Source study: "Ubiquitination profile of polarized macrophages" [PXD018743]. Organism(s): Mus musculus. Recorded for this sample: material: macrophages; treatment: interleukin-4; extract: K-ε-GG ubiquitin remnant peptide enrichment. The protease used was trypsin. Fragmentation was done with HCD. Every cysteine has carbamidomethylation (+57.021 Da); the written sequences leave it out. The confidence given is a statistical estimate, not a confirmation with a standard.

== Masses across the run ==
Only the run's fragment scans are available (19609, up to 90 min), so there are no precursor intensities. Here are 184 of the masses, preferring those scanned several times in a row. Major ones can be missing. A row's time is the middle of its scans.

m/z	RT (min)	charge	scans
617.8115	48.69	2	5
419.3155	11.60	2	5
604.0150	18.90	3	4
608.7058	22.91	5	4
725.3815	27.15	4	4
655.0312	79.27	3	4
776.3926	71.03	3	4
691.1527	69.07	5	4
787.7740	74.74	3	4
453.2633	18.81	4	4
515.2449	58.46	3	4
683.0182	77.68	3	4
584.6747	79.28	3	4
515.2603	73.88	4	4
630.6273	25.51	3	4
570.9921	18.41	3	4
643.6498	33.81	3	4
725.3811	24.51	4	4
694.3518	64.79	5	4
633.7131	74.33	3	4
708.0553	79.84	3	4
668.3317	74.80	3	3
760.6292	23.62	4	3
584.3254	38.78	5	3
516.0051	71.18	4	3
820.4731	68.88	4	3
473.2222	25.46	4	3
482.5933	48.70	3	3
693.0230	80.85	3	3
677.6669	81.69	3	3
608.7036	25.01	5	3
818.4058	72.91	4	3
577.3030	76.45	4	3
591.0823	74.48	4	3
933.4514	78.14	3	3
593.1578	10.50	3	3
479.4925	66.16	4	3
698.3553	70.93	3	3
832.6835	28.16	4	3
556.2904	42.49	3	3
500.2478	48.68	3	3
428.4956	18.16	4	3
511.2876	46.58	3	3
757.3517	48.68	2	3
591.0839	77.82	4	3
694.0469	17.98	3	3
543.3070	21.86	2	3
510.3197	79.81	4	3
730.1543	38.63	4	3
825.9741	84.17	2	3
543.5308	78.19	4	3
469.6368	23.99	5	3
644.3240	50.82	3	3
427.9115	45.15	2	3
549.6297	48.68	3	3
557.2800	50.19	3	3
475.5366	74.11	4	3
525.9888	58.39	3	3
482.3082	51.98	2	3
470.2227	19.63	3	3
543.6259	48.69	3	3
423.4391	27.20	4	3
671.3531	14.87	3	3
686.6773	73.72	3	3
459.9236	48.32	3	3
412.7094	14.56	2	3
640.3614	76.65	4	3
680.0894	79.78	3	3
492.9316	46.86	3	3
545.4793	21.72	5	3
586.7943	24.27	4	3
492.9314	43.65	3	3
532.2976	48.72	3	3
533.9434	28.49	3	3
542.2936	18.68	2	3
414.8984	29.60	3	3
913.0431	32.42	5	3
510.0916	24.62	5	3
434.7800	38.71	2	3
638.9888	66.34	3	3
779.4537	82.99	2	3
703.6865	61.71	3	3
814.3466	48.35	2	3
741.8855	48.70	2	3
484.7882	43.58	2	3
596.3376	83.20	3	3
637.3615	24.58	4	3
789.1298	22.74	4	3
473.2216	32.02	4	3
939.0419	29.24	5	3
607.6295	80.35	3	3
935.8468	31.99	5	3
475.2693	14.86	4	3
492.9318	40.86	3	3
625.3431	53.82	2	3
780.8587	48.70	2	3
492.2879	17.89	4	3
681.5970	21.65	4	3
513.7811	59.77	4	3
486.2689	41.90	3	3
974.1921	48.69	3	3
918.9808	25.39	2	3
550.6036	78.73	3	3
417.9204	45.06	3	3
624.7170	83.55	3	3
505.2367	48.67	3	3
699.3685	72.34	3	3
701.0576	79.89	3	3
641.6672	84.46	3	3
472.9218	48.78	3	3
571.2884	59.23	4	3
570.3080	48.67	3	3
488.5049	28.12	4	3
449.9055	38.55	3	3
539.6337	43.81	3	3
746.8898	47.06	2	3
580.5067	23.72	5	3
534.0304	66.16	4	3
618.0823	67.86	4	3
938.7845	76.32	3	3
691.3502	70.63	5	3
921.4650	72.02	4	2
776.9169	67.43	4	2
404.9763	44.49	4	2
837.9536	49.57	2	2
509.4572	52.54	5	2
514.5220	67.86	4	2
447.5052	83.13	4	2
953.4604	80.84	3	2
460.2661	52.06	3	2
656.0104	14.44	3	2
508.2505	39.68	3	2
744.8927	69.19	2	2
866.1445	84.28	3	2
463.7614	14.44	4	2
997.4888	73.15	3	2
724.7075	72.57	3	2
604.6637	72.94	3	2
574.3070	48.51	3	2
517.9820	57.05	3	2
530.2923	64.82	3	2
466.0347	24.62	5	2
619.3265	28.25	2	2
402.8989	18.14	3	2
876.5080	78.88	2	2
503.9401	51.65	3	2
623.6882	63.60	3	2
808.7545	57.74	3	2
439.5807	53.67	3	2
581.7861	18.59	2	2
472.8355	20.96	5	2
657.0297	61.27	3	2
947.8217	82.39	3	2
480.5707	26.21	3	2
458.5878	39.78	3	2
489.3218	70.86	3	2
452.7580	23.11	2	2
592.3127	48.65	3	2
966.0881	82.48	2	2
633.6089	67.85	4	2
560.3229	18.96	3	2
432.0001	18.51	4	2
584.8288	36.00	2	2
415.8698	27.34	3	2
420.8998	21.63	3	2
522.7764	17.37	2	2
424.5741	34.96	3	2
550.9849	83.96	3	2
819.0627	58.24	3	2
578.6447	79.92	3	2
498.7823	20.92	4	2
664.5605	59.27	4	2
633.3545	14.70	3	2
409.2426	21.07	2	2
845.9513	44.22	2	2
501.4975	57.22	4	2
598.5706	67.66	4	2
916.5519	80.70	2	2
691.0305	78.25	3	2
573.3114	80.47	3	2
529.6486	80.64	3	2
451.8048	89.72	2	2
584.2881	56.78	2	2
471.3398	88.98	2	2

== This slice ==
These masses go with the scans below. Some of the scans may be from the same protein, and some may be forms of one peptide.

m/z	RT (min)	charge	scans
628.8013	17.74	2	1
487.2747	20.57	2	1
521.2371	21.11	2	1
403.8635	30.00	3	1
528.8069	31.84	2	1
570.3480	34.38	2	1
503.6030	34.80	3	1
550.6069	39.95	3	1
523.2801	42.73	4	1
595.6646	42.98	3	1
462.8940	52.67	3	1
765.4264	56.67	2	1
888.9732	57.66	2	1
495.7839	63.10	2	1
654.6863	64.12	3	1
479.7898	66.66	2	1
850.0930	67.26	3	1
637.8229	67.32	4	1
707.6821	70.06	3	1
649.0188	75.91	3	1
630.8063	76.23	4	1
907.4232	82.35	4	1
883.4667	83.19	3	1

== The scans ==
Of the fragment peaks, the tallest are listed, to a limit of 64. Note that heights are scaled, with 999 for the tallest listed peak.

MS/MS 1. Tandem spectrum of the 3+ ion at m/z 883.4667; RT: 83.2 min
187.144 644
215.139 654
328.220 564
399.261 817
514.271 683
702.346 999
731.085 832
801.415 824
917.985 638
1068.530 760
Possible identities:
* TLLAIGGWKFGPAPFSAMVSTPQNR picked at isotope +2 0.90
Protein: Chitinase-like protein 3 (Chil3, O35744)
Marked peaks: a2 187.144, b2 215.139, b3 328.220, b4 399.261, y4 514.271, y6 702.346, y7 801.415, y17 2+ 917.985

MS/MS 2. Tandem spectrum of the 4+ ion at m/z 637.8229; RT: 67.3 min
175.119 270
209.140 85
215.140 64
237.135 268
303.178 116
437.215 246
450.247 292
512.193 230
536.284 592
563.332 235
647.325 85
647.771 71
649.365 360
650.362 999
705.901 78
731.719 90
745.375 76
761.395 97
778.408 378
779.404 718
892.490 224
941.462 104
Possible identities:
* HVAEVLEYTK[+114.0429]DEQLESLFQR 0.99
Protein: Eukaryotic translation initiation factor 2 subunit 1 (Eif2s1, Q6ZWX6)
Marked peaks: y1 175.119, a2 209.140, b2 237.135, y2 303.178, b4 437.215, y3 450.247, b5 536.284, y4 563.332, b6 649.365, y5 650.362, y11-NH3 2+ 745.375, y6-H2O 761.395, b7 778.408, y6 779.404, y7 892.490

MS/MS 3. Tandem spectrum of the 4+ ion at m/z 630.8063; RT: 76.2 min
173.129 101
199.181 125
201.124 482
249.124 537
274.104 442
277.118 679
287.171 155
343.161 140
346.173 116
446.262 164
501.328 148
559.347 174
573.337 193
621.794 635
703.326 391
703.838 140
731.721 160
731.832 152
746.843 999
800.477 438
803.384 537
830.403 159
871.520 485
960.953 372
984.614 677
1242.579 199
Possible identities:
* SADLNVDSIISYWK[+114.0429]DHGAASEK 0.65
* SADLNVDSIISYWKDHGAASEK[+114.0429] 0.20
Localization is not certain.
Protein: Chitinase-like protein 3 (Chil3, O35744)
Marked peaks for the first candidate: int(SI-CO) 173.129, int(SI) 201.124, b3 274.104, int(DLN) 343.161, y10 2+ 621.794, y11 2+ 703.326, y12 2+ 746.843, y13 2+ 803.384, y16 2+ 960.953, y10 1242.579

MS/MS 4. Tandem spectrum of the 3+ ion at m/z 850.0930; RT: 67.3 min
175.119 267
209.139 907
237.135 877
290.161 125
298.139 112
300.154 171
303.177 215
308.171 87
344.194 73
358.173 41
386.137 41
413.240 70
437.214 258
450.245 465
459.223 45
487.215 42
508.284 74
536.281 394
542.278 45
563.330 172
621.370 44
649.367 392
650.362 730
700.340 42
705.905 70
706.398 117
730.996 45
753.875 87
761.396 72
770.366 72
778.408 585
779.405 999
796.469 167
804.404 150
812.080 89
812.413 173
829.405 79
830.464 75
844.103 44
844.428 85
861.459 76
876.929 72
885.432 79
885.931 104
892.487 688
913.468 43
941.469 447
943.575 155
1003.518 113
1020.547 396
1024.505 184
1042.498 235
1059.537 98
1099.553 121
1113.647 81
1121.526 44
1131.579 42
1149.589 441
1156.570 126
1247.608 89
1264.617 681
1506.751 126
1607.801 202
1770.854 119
The same neutral mass as scan 2, at another charge and at about the same time. Recurring here: that scan's b7, y1, y2, y3, y4, y5, y6 and y7.
Possible identities:
* HVAEVLEYTK[+114.0429]DEQLESLFQR 0.99
Protein: Eukaryotic translation initiation factor 2 subunit 1 (Eif2s1, Q6ZWX6)
Marked peaks: y1 175.119, a2 209.139, b2 237.135, b3-H2O 290.161, int(VAE) 300.154, y2 303.177, b3 308.171, int(TK[+114.0429]) 344.194, int(K[+114.0429]D) 358.173, int(AEVL) 413.240, b4 437.214, y3 450.245, int(TK[+114.0429]D) 459.223, int(K[+114.0429]DE) 487.215, a5 508.284, b5 536.281, y4 563.330, a6 621.370, b6 649.367, y5 650.362, b11 2+ 700.340, y11 2+ 753.875, y6-H2O 761.396, b7 778.408, y6 779.405, y12 2+ 804.404, b14-NH3 2+ 876.929, b14 2+ 885.432, y13 2+ 885.931, y7 892.487, b8 941.469, y8-NH3 1003.518, y8 1020.547, b9-H2O 1024.505, y9-H2O 1131.579, y9 1149.589, y18 2+ 1156.570, y10 1264.617, y11 1506.751, y12 1607.801, y13 1770.854

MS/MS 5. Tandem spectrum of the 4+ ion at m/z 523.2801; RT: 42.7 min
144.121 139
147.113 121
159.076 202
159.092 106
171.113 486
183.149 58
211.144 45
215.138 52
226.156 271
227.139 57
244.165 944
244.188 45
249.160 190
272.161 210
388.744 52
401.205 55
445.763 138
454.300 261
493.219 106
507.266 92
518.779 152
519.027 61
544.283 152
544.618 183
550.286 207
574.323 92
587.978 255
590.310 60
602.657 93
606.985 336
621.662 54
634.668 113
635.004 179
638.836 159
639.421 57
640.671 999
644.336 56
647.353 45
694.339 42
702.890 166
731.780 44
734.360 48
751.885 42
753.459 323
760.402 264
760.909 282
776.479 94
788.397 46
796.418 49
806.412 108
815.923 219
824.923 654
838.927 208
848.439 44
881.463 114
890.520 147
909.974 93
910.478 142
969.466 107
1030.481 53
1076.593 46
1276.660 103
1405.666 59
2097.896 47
Possible identities:
* GITGIEDKEAWHGK[+114.0429]PLPK 0.99
Protein: Transketolase (Tkt, P40142)
Marked peaks: y1 147.113, int(TG) 159.076, immonium W 159.092, b2 171.113, int(PL-CO) 183.149, int(PL) 211.144, int(IT) 215.138, y2-H2O 226.156, y2-NH3 227.139, y2 244.165, b3 272.161, y7 2+ 445.763, y4 454.300, y12 3+ 507.266, parent-H2O 4+ 518.779, parent-NH3 4+ 519.027, y13 3+ 550.286, y9 2+ 574.323, y14 3+ 587.978, y15 3+ 606.985, y10 2+ 638.836, y16 3+ 640.671, y11 2+ 702.890, y12-NH3 2+ 751.885, y6 753.459, y12 2+ 760.402, y12 2+ M+1 760.909, b8-H2O 796.418, y13-H2O 2+ 815.923, y13 2+ 824.923, y14 2+ 881.463, y7 890.520, y15 2+ 909.974, y15 2+ M+1 910.478, y8 1076.593, y10 1276.660

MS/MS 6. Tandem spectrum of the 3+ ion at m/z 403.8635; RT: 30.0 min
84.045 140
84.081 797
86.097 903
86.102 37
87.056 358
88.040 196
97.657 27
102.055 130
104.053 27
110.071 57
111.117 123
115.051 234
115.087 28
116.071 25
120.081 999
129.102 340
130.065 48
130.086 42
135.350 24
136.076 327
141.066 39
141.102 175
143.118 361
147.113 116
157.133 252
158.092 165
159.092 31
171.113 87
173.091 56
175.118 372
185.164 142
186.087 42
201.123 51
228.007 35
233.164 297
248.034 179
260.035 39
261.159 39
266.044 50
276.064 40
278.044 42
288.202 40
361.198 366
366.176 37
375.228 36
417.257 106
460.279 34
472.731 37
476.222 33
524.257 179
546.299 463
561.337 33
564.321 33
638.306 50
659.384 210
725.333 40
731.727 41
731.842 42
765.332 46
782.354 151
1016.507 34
Possible identities:
* NAK[+114.0429]GSNYWR 0.99
Protein: Protein disulfide-isomerase A3 (Pdia3, P27773)
Marked peaks: a1 87.056, immonium Y 136.076, a2 158.092, immonium W 159.092, y1 175.118, b2 186.087, y2 361.198, y3 524.257, y4 638.306, y5 725.333, y6-NH3 765.332, y6 782.354

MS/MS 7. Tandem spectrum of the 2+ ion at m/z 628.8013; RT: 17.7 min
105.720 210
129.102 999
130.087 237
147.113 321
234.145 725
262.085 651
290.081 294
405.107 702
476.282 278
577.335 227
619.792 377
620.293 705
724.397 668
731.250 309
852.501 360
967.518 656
Possible identities:
* CEDKFTK[+114.0429]SK 0.99
Protein: Eukaryotic translation initiation factor 2 subunit 1 (Eif2s1, Q6ZWX6)
Marked peaks: y1-H2O 129.102, y1-NH3 130.087, y1 147.113, y2 234.145, a2 262.085, b2 290.081, b3 405.107, y3 476.282, y4 577.335, parent-H2O 2+ 619.792, parent-NH3 2+ 620.293, y5 724.397, y6 852.501, y7 967.518

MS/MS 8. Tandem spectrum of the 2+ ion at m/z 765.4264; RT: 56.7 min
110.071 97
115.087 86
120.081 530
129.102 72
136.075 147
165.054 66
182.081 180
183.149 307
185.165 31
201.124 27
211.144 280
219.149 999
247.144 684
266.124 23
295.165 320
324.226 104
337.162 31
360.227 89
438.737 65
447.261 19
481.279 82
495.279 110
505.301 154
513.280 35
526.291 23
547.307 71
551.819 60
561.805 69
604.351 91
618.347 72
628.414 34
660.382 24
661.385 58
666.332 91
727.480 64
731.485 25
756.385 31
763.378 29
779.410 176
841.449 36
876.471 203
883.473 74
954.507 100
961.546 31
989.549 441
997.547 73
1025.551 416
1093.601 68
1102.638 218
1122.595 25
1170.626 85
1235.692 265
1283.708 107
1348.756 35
Possible identities:
* FVLSK[+114.0429]GHAAPILY 0.99
Protein: Transketolase (Tkt, P40142) (or a close relative)
Marked peaks: immonium H 110.071, immonium F 120.081, immonium Y 136.075, y1 182.081, int(PI-CO) 183.149, int(LS) 201.124, int(PI) 211.144, a2 219.149, b2 247.144, int(GHA) 266.124, y2 295.165, int(PIL) 324.226, int(GHAA) 337.162, b3 360.227, b4 447.261, y4 505.301, b9 2+ 513.280, b10 2+ 561.805, b11 2+ 618.347, y8 841.449, b7 883.473, b8 954.507, b9 1025.551, b10 1122.595, y10 1170.626, b11 1235.692, y11 1283.708

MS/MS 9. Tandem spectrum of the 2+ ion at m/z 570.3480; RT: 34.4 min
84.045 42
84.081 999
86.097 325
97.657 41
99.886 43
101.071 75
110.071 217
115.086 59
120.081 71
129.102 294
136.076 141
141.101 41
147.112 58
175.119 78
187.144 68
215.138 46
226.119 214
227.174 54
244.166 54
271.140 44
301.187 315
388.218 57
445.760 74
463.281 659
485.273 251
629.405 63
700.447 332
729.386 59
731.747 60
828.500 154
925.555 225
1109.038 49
Possible identities:
* LTPQAVK[+114.0429]IR 0.99
Protein: Eukaryotic translation initiation factor 2 subunit 1 (Eif2s1, Q6ZWX6)
Marked peaks: immonium Q-NH3 84.045, immonium L/I 86.097, immonium Q 101.071, y1 175.119, a2 187.144, b2 215.138, y7 2+ 463.281, y4 629.405, y5 700.447, y6 828.500, y7 925.555

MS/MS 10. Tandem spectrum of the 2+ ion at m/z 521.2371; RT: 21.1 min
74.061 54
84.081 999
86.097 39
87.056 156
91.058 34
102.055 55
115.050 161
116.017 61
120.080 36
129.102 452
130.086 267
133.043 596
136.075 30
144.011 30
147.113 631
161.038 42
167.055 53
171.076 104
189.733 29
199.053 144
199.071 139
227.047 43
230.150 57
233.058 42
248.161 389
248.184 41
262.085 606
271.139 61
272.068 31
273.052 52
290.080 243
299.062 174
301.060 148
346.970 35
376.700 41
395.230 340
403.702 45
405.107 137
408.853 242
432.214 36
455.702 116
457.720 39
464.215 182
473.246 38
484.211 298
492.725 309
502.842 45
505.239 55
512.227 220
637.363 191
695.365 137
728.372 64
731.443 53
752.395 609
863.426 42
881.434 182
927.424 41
Against scan 7, this peptide measures about 215.13 Da lighter. Recurring here: that scan's b2, b3 and y1. Moved by the same mass: scan 7's y6 to 637.363 (y4 here), y7 to 752.395 (y5 here).
Possible identities:
* CEDK[+114.0429]FTK 0.99
Protein: Eukaryotic translation initiation factor 2 subunit 1 (Eif2s1, Q6ZWX6) (or a close relative)
Marked peaks: immonium T 74.061, immonium K-NH3 84.081, immonium E 102.055, immonium F 120.080, y1-H2O 129.102, y1-NH3 130.086, a1 133.043, y1 147.113, y2-H2O 230.150, y2 248.161, a2 262.085, b2-H2O 272.068, b2 290.080, y5 2+ 376.700, y3 395.230, b3 405.107, y6-H2O 2+ 432.214, int(DK[+114.0429]F) 505.239, parent-H2O 2+ 512.227, y4 637.363, y5 752.395, y6-H2O 863.426, y6 881.434

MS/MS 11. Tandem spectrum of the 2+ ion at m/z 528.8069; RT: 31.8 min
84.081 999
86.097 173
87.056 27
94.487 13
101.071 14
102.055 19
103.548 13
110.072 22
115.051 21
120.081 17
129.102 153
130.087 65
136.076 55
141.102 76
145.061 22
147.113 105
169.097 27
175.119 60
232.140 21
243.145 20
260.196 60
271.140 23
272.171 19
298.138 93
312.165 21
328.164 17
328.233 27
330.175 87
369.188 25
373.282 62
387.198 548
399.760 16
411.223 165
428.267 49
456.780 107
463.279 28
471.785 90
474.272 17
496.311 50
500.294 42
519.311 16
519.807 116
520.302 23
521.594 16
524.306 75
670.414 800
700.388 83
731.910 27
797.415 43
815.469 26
Possible identities:
* SGK[+114.0429]PAELLK 0.99
Protein: Transketolase (Tkt, P40142)
Marked peaks: immonium K-NH3 84.081, immonium L/I 86.097, immonium E 102.055, y1-H2O 129.102, y1-NH3 130.087, int(PA-CO) 141.102, b2 145.061, y1 147.113, int(PA) 169.097, y2 260.196, int(PAE) 298.138, b3-H2O 369.188, y3 373.282, b3 387.198, int(PAEL) 411.223, y7 2+ 456.780, int(PAELL) 524.306, y6 670.414, b7 797.415

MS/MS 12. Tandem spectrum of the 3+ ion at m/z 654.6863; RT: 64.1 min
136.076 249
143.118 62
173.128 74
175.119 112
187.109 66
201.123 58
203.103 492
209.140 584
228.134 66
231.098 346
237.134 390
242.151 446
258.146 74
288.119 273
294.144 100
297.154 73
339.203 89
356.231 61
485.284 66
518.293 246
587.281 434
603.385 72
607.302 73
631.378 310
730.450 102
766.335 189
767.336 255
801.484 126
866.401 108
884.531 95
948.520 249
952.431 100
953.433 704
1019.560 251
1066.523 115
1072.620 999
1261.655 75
Possible identities:
* TEGLSVLNQAM[+15.9949]AVIK[+114.0429]EK picked at isotope +1 0.99
Protein: Eukaryotic translation initiation factor 2 subunit 1 (Eif2s1, Q6ZWX6)
Marked peaks: a2 203.103, b2 231.098, y2-H2O 258.146, b3 288.119, y3 518.293, y4 631.378, y5 730.450, y6 801.484, y7 948.520, y8 1019.560, y10 1261.655

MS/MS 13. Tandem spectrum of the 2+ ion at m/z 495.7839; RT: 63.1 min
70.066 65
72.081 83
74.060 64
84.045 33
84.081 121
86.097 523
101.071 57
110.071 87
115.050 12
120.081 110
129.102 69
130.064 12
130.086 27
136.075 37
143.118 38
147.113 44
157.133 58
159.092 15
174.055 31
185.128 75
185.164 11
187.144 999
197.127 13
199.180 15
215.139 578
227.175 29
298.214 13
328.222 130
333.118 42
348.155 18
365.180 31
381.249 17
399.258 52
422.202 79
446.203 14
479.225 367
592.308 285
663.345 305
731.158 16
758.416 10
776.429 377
Possible identities:
* TLLAIGGW[+31.9898]K 0.90
Protein: Chitinase-like protein 3 (Chil3, O35744) (or a close relative)
Marked peaks: a1 74.060, immonium K-NH3 84.081, immonium L/I 86.097, int(GG) 115.050, y1-H2O 129.102, y1-NH3 130.086, y1 147.113, int(LA-CO) 157.133, immonium W 159.092, int(LA) 185.128, a2 187.144, b2-H2O 197.127, int(LL-CO) 199.180, b2 215.139, int(LL) 227.175, int(LLA) 298.214, b3 328.222, int(GGW[+31.9898]) 333.118, y2-NH3 348.155, y2 365.180, b4-H2O 381.249, b4 399.258, y3 422.202, int(IGGW[+31.9898]) 446.203, y4 479.225, y5 592.308, y6 663.345, y7 776.429

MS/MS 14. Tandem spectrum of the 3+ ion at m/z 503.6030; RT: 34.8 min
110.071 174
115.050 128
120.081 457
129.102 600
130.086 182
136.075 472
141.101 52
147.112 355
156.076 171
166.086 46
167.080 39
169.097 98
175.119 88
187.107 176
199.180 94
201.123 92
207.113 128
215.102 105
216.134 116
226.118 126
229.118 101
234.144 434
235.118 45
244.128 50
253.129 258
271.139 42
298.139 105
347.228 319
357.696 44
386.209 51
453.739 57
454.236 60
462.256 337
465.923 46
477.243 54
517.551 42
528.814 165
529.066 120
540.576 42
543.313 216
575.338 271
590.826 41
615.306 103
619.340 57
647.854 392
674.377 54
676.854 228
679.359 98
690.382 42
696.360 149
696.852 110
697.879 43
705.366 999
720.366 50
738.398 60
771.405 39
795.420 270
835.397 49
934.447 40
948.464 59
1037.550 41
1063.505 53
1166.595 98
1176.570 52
Possible identities:
* VDKEK[+114.0429]GYIDLSK 0.90
* VDK[+114.0429]EKGYIDLSK 0.10
Localization is not certain.
Protein: Eukaryotic translation initiation factor 2 subunit 1 (Eif2s1, Q6ZWX6)
Marked peaks for the first candidate: y1-H2O 129.102, y1-NH3 130.086, immonium Y 136.075, y1 147.112, a2 187.107, int(LS) 201.123, b2 215.102, y2-H2O 216.134, int(ID) 229.118, y2 234.144, int(DK) 244.128, y3 347.228, b5 2+ 357.696, b6 2+ 386.209, b4-H2O 454.236, y4 462.256, y5 575.338, int(DKEK[+114.0429]) 615.306, y10 2+ 647.854, b5-H2O 696.360, y11-NH3 2+ 696.852, y11 2+ 705.366, y6 738.398, b6 771.405, y7 795.420, b7 934.447, y8 1037.550, y9 1166.595

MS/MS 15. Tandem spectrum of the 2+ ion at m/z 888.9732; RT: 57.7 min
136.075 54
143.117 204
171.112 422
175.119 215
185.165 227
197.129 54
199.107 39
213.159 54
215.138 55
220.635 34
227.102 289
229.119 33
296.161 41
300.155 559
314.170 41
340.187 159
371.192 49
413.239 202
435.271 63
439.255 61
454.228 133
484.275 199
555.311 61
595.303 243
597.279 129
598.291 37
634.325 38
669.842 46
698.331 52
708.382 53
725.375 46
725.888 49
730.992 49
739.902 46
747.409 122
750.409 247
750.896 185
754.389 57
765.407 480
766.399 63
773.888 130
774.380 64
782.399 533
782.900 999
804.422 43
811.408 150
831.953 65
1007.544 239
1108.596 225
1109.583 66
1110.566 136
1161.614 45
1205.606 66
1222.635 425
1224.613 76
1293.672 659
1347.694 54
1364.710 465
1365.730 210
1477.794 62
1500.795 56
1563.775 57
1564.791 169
Possible identities:
* AVELAANTK[+114.0429]GICFIR 0.99
Protein: Transketolase (Tkt, P40142)
Marked peaks: a2 143.117, b2 171.112, y1 175.119, int(VE) 229.119, int(ELA-H2O) 296.161, b3 300.155, int(ELA) 314.170, b4 413.239, y3 435.271, b5 484.275, b6 555.311, y4 595.303, y5 708.382, y6 765.407, y7 1007.544, y8 1108.596, y9-NH3 1205.606, y9 1222.635, y10 1293.672, y11-NH3 1347.694, y11 1364.710, y12 1477.794

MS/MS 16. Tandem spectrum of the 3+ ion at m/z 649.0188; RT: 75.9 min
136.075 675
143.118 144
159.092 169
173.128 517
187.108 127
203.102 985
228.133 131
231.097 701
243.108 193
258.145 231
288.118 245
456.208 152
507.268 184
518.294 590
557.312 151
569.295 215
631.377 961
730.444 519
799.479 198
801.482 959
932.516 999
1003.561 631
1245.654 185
Possible identities:
* TEGLSVLNQAMAVIK[+114.0429]EK 0.99
Protein: Eukaryotic translation initiation factor 2 subunit 1 (Eif2s1, Q6ZWX6)
Marked peaks: int(SV) 187.108, a2 203.102, int(LN) 228.133, b2 231.097, int(NQ) 243.108, y2-H2O 258.145, b3 288.118, y3 518.294, y9-H2O 2+ 557.312, b6-H2O 569.295, y4 631.377, y5 730.444, y6 801.482, y7 932.516, y8 1003.561, y10 1245.654

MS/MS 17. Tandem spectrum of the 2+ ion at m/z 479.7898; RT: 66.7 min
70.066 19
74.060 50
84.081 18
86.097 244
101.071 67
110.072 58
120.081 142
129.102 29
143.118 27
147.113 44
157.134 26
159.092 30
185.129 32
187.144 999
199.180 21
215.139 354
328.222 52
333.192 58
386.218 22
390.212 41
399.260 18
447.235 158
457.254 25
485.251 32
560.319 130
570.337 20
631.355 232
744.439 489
Compared with scan 13, this peptide measures about 31.99 Da lighter. Shared peaks include that scan's b2, b3, b4 and y1. Moved by the same mass: that scan's y2 to 333.192, y3 to 390.212, y4 to 447.235, y5 to 560.319, y6 to 631.355.
Possible identities:
* TLLAIGGWK 0.99
Protein: Chitinase-like protein 3 (Chil3, O35744) (or a close relative)
Marked peaks: a1 74.060, immonium K-NH3 84.081, immonium L/I 86.097, y1-H2O 129.102, y1 147.113, int(LA-CO) 157.134, immonium W 159.092, int(LA) 185.129, a2 187.144, b2 215.139, b3 328.222, y2 333.192, y3 390.212, b4 399.260, y4 447.235, y5 560.319, y6 631.355, y7 744.439

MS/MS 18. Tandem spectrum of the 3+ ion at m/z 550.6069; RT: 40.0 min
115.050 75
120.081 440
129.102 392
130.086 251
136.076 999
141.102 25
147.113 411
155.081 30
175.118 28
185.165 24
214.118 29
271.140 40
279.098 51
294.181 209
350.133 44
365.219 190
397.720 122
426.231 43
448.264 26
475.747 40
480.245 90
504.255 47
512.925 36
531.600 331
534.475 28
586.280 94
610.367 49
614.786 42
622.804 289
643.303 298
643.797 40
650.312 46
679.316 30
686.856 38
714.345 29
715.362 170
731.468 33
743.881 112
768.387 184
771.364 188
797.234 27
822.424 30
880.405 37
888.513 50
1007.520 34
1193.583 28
Possible identities:
* YK[+114.0429]RPGYGAYDAFK 0.99
Protein: Eukaryotic translation initiation factor 2 subunit 1 (Eif2s1, Q6ZWX6)
Marked peaks: immonium F 120.081, y1-H2O 129.102, y1-NH3 130.086, immonium Y 136.076, y1 147.113, int(PG) 155.081, int(YD) 279.098, y2 294.181, int(AYD) 350.133, y3 365.219, y4 480.245, b8 2+ 504.255, y11 2+ 622.804, y5 643.303, y6 714.345, y12 2+ 743.881, y7 771.364

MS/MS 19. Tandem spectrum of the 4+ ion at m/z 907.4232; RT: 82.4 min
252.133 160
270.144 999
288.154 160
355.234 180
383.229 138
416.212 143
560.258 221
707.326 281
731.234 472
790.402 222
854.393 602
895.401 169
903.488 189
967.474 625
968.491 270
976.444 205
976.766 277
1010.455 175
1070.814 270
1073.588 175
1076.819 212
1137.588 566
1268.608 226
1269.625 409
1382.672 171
Possible identities:
* ISSIQATTAAGSGHPTSCCSAAEIMAVLFFHTM[+15.9949]R 0.60
Protein: Transketolase (Tkt, P40142), if the peptide is right
Marked peaks: b3-H2O 270.144, b3 288.154, b4-H2O 383.229, int(SSIQ) 416.212, y4 560.258, y5 707.326, y6 854.393, y7 967.474, y9-CH4SO 1073.588, y9 1137.588, y10 1268.608

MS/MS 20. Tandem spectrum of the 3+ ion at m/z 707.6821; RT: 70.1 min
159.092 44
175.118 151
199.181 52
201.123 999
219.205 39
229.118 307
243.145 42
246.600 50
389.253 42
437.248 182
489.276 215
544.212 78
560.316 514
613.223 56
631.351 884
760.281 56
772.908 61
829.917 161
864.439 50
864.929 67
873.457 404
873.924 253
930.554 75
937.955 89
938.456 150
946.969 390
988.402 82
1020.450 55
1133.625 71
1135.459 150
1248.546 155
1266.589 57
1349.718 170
Possible identities:
* DLFSDGHSEFLK[+114.0429]AASNLR 0.99
Protein: Protein disulfide-isomerase A3 (Pdia3, P27773)
Marked peaks: y1 175.118, a2 201.123, b2 229.118, y7 2+ 437.248, y4 489.276, y5 560.316, y6 631.351, y14 2+ 829.917, y15-H2O 2+ 864.439, y15-NH3 2+ 864.929, y16-H2O 2+ 937.955, y16-NH3 2+ 938.456, y16 2+ 946.969, b9 988.402, y9 1133.625, b10 1135.459, b11 1248.546, y11 1349.718

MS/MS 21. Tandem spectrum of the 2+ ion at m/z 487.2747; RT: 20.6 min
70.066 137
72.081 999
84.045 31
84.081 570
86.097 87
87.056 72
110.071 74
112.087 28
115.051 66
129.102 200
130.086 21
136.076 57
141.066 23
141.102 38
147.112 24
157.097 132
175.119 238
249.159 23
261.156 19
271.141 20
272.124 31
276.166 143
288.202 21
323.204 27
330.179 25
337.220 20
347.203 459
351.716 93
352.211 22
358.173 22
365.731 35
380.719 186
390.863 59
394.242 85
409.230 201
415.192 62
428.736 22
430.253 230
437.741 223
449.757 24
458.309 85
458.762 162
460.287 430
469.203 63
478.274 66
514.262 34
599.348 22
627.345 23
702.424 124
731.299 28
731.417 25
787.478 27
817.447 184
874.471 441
Possible identities:
* VGDK[+114.0429]IATR 0.99
Protein: Transketolase (Tkt, P40142)
Marked peaks: immonium V 72.081, immonium L/I 86.097, immonium R-NH3 112.087, a2 129.102, b2 157.097, y1 175.119, b3 272.124, y2 276.166, y3-NH3 330.179, y3 347.203, y5 2+ 351.716, int(DK[+114.0429]) 358.173, y6 2+ 409.230, int(GDK[+114.0429]) 415.192, y7-H2O 2+ 428.736, y7 2+ 437.741, y4 460.287, parent-H2O 2+ 478.274, b4 514.262, a5 599.348, b5 627.345, y5 702.424, y6 817.447, y7 874.471

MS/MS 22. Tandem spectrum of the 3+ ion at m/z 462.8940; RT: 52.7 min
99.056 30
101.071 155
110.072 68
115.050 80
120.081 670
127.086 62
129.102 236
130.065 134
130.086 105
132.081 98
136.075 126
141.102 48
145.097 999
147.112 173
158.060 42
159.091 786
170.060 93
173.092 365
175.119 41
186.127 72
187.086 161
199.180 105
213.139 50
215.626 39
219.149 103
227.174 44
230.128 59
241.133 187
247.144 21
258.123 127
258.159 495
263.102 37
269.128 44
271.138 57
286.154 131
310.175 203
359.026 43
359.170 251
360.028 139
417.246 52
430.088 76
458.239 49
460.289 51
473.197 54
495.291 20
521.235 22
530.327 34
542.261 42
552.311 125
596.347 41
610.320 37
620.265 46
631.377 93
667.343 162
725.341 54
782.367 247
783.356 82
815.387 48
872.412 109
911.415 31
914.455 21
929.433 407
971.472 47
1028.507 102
Possible identities:
* TAWVFDDK[+114.0429]YK 0.99
Protein: Eukaryotic translation initiation factor 2 subunit 1 (Eif2s1, Q6ZWX6)
Marked peaks: immonium F 120.081, y1-H2O 129.102, y1-NH3 130.086, immonium Y 136.075, a2 145.097, y1 147.112, immonium W 159.091, b2 173.092, int(VF-CO) 219.149, int(AW-CO) 230.128, int(VF) 247.144, int(AW) 258.123, int(WV-CO) 258.159, int(FD) 263.102, int(WV) 286.154, y2 310.175, b3 359.170, b4 458.239, int(DDK[+114.0429]) 473.197, int(DK[+114.0429]Y) 521.235, y3 552.311, int(FDDK[+114.0429]) 620.265, y4 667.343, y5 782.367, y6-H2O 911.415, y6 929.433, y7 1028.507

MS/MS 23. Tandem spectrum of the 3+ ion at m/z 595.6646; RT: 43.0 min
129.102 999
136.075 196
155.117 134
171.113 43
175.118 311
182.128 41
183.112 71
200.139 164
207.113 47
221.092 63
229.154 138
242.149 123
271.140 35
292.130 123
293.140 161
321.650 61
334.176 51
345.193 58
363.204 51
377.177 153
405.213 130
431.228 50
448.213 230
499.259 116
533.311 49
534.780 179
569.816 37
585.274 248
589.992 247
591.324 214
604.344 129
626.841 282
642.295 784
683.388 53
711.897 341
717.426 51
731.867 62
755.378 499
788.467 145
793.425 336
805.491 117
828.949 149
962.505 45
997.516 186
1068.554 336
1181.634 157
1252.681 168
Possible identities:
* KAYGLALAK[+114.0429]LGHASDR 0.99
Protein: Transketolase (Tkt, P40142)
Marked peaks: immonium Y 136.075, int(GL) 171.113, y1 175.118, b2-H2O 182.128, b2-NH3 183.112, b2 200.139, int(YG) 221.092, int(GLA) 242.149, int(AYG) 292.130, y5 2+ 293.140, y6 2+ 321.650, int(YGL) 334.176, b3-H2O 345.193, b3 363.204, y3 377.177, int(AYGL) 405.213, y4 448.213, y8 2+ 499.259, b5 533.311, y9 2+ 534.780, y5 585.274, parent-NH3 3+ 589.992, y10 2+ 591.324, b6 604.344, y11 2+ 626.841, y6 642.295, y12 2+ 683.388, y13 2+ 711.897, b7 717.426, y7 755.378, b8 788.467, y14 2+ 793.425, y15 2+ 828.949, y8 997.516, y9 1068.554, y10 1181.634, y11 1252.681

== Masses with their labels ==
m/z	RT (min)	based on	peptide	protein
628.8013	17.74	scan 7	CEDKFTK[+114.0429]SK	Eif2s1
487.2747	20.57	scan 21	VGDK[+114.0429]IATR	Tkt
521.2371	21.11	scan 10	CEDK[+114.0429]FTK	Eif2s1 (or a close relative)
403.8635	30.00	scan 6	NAK[+114.0429]GSNYWR	Pdia3
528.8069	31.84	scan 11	SGK[+114.0429]PAELLK	Tkt
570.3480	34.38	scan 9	LTPQAVK[+114.0429]IR	Eif2s1
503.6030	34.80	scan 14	VDKEK[+114.0429]GYIDLSK (site uncertain)	Eif2s1
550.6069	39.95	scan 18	YK[+114.0429]RPGYGAYDAFK	Eif2s1
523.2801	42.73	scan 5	GITGIEDKEAWHGK[+114.0429]PLPK	Tkt
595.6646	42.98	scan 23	KAYGLALAK[+114.0429]LGHASDR	Tkt
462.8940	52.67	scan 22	TAWVFDDK[+114.0429]YK	Eif2s1
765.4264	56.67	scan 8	FVLSK[+114.0429]GHAAPILY	Tkt (or a close relative)
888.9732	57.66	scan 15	AVELAANTK[+114.0429]GICFIR	Tkt
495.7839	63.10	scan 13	TLLAIGGW[+31.9898]K	Chil3 (or a close relative)
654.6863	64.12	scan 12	TEGLSVLNQAM[+15.9949]AVIK[+114.0429]EK picked at isotope +1	Eif2s1
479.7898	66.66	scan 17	TLLAIGGWK	Chil3 (or a close relative)
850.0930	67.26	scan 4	HVAEVLEYTK[+114.0429]DEQLESLFQR	Eif2s1
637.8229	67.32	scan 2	HVAEVLEYTK[+114.0429]DEQLESLFQR	Eif2s1
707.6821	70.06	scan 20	DLFSDGHSEFLK[+114.0429]AASNLR	Pdia3
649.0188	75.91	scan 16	TEGLSVLNQAMAVIK[+114.0429]EK	Eif2s1
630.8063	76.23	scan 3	SADLNVDSIISYWK[+114.0429]DHGAASEK (site uncertain)	Chil3
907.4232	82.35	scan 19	ISSIQATTAAGSGHPTSCCSAAEIMAVLFFHTM[+15.9949]R (uncertain)	Tkt, if the peptide is right
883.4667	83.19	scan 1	TLLAIGGWKFGPAPFSAMVSTPQNR picked at isotope +2	Chil3

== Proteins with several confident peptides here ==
- Scans 1, 3, 13 and 17: 3 peptides of Chitinase-like protein 3 (Chil3, O35744). These scans cover residues 92-116 and 238-259 of its 398 residues. 1 of the peptides could also come from a close relative.
- Scans 2, 4, 7, 9, 10, 12, 14, 16, 18 and 22: 8 peptides of Eukaryotic translation initiation factor 2 subunit 1 (Eif2s1, Q6ZWX6). These scans cover residues 76-87, 98-106, 114-154, 184-192 and 245-261 of its 315 residues. 1 of the peptides could also come from a close relative.
- Scans 5, 8, 11, 15, 21 and 23: 6 peptides of Transketolase (Tkt, P40142). These scans cover residues 71-83, 247-264, 311-334, 457-471 and 595-603 of its 623 residues. 1 of the peptides could also come from a close relative. Scan 19 may belong here too.
- Scans 6 and 20: 2 peptides of Protein disulfide-isomerase A3 (Pdia3, P27773). These scans cover residues 162-179 and 272-280 of its 505 residues.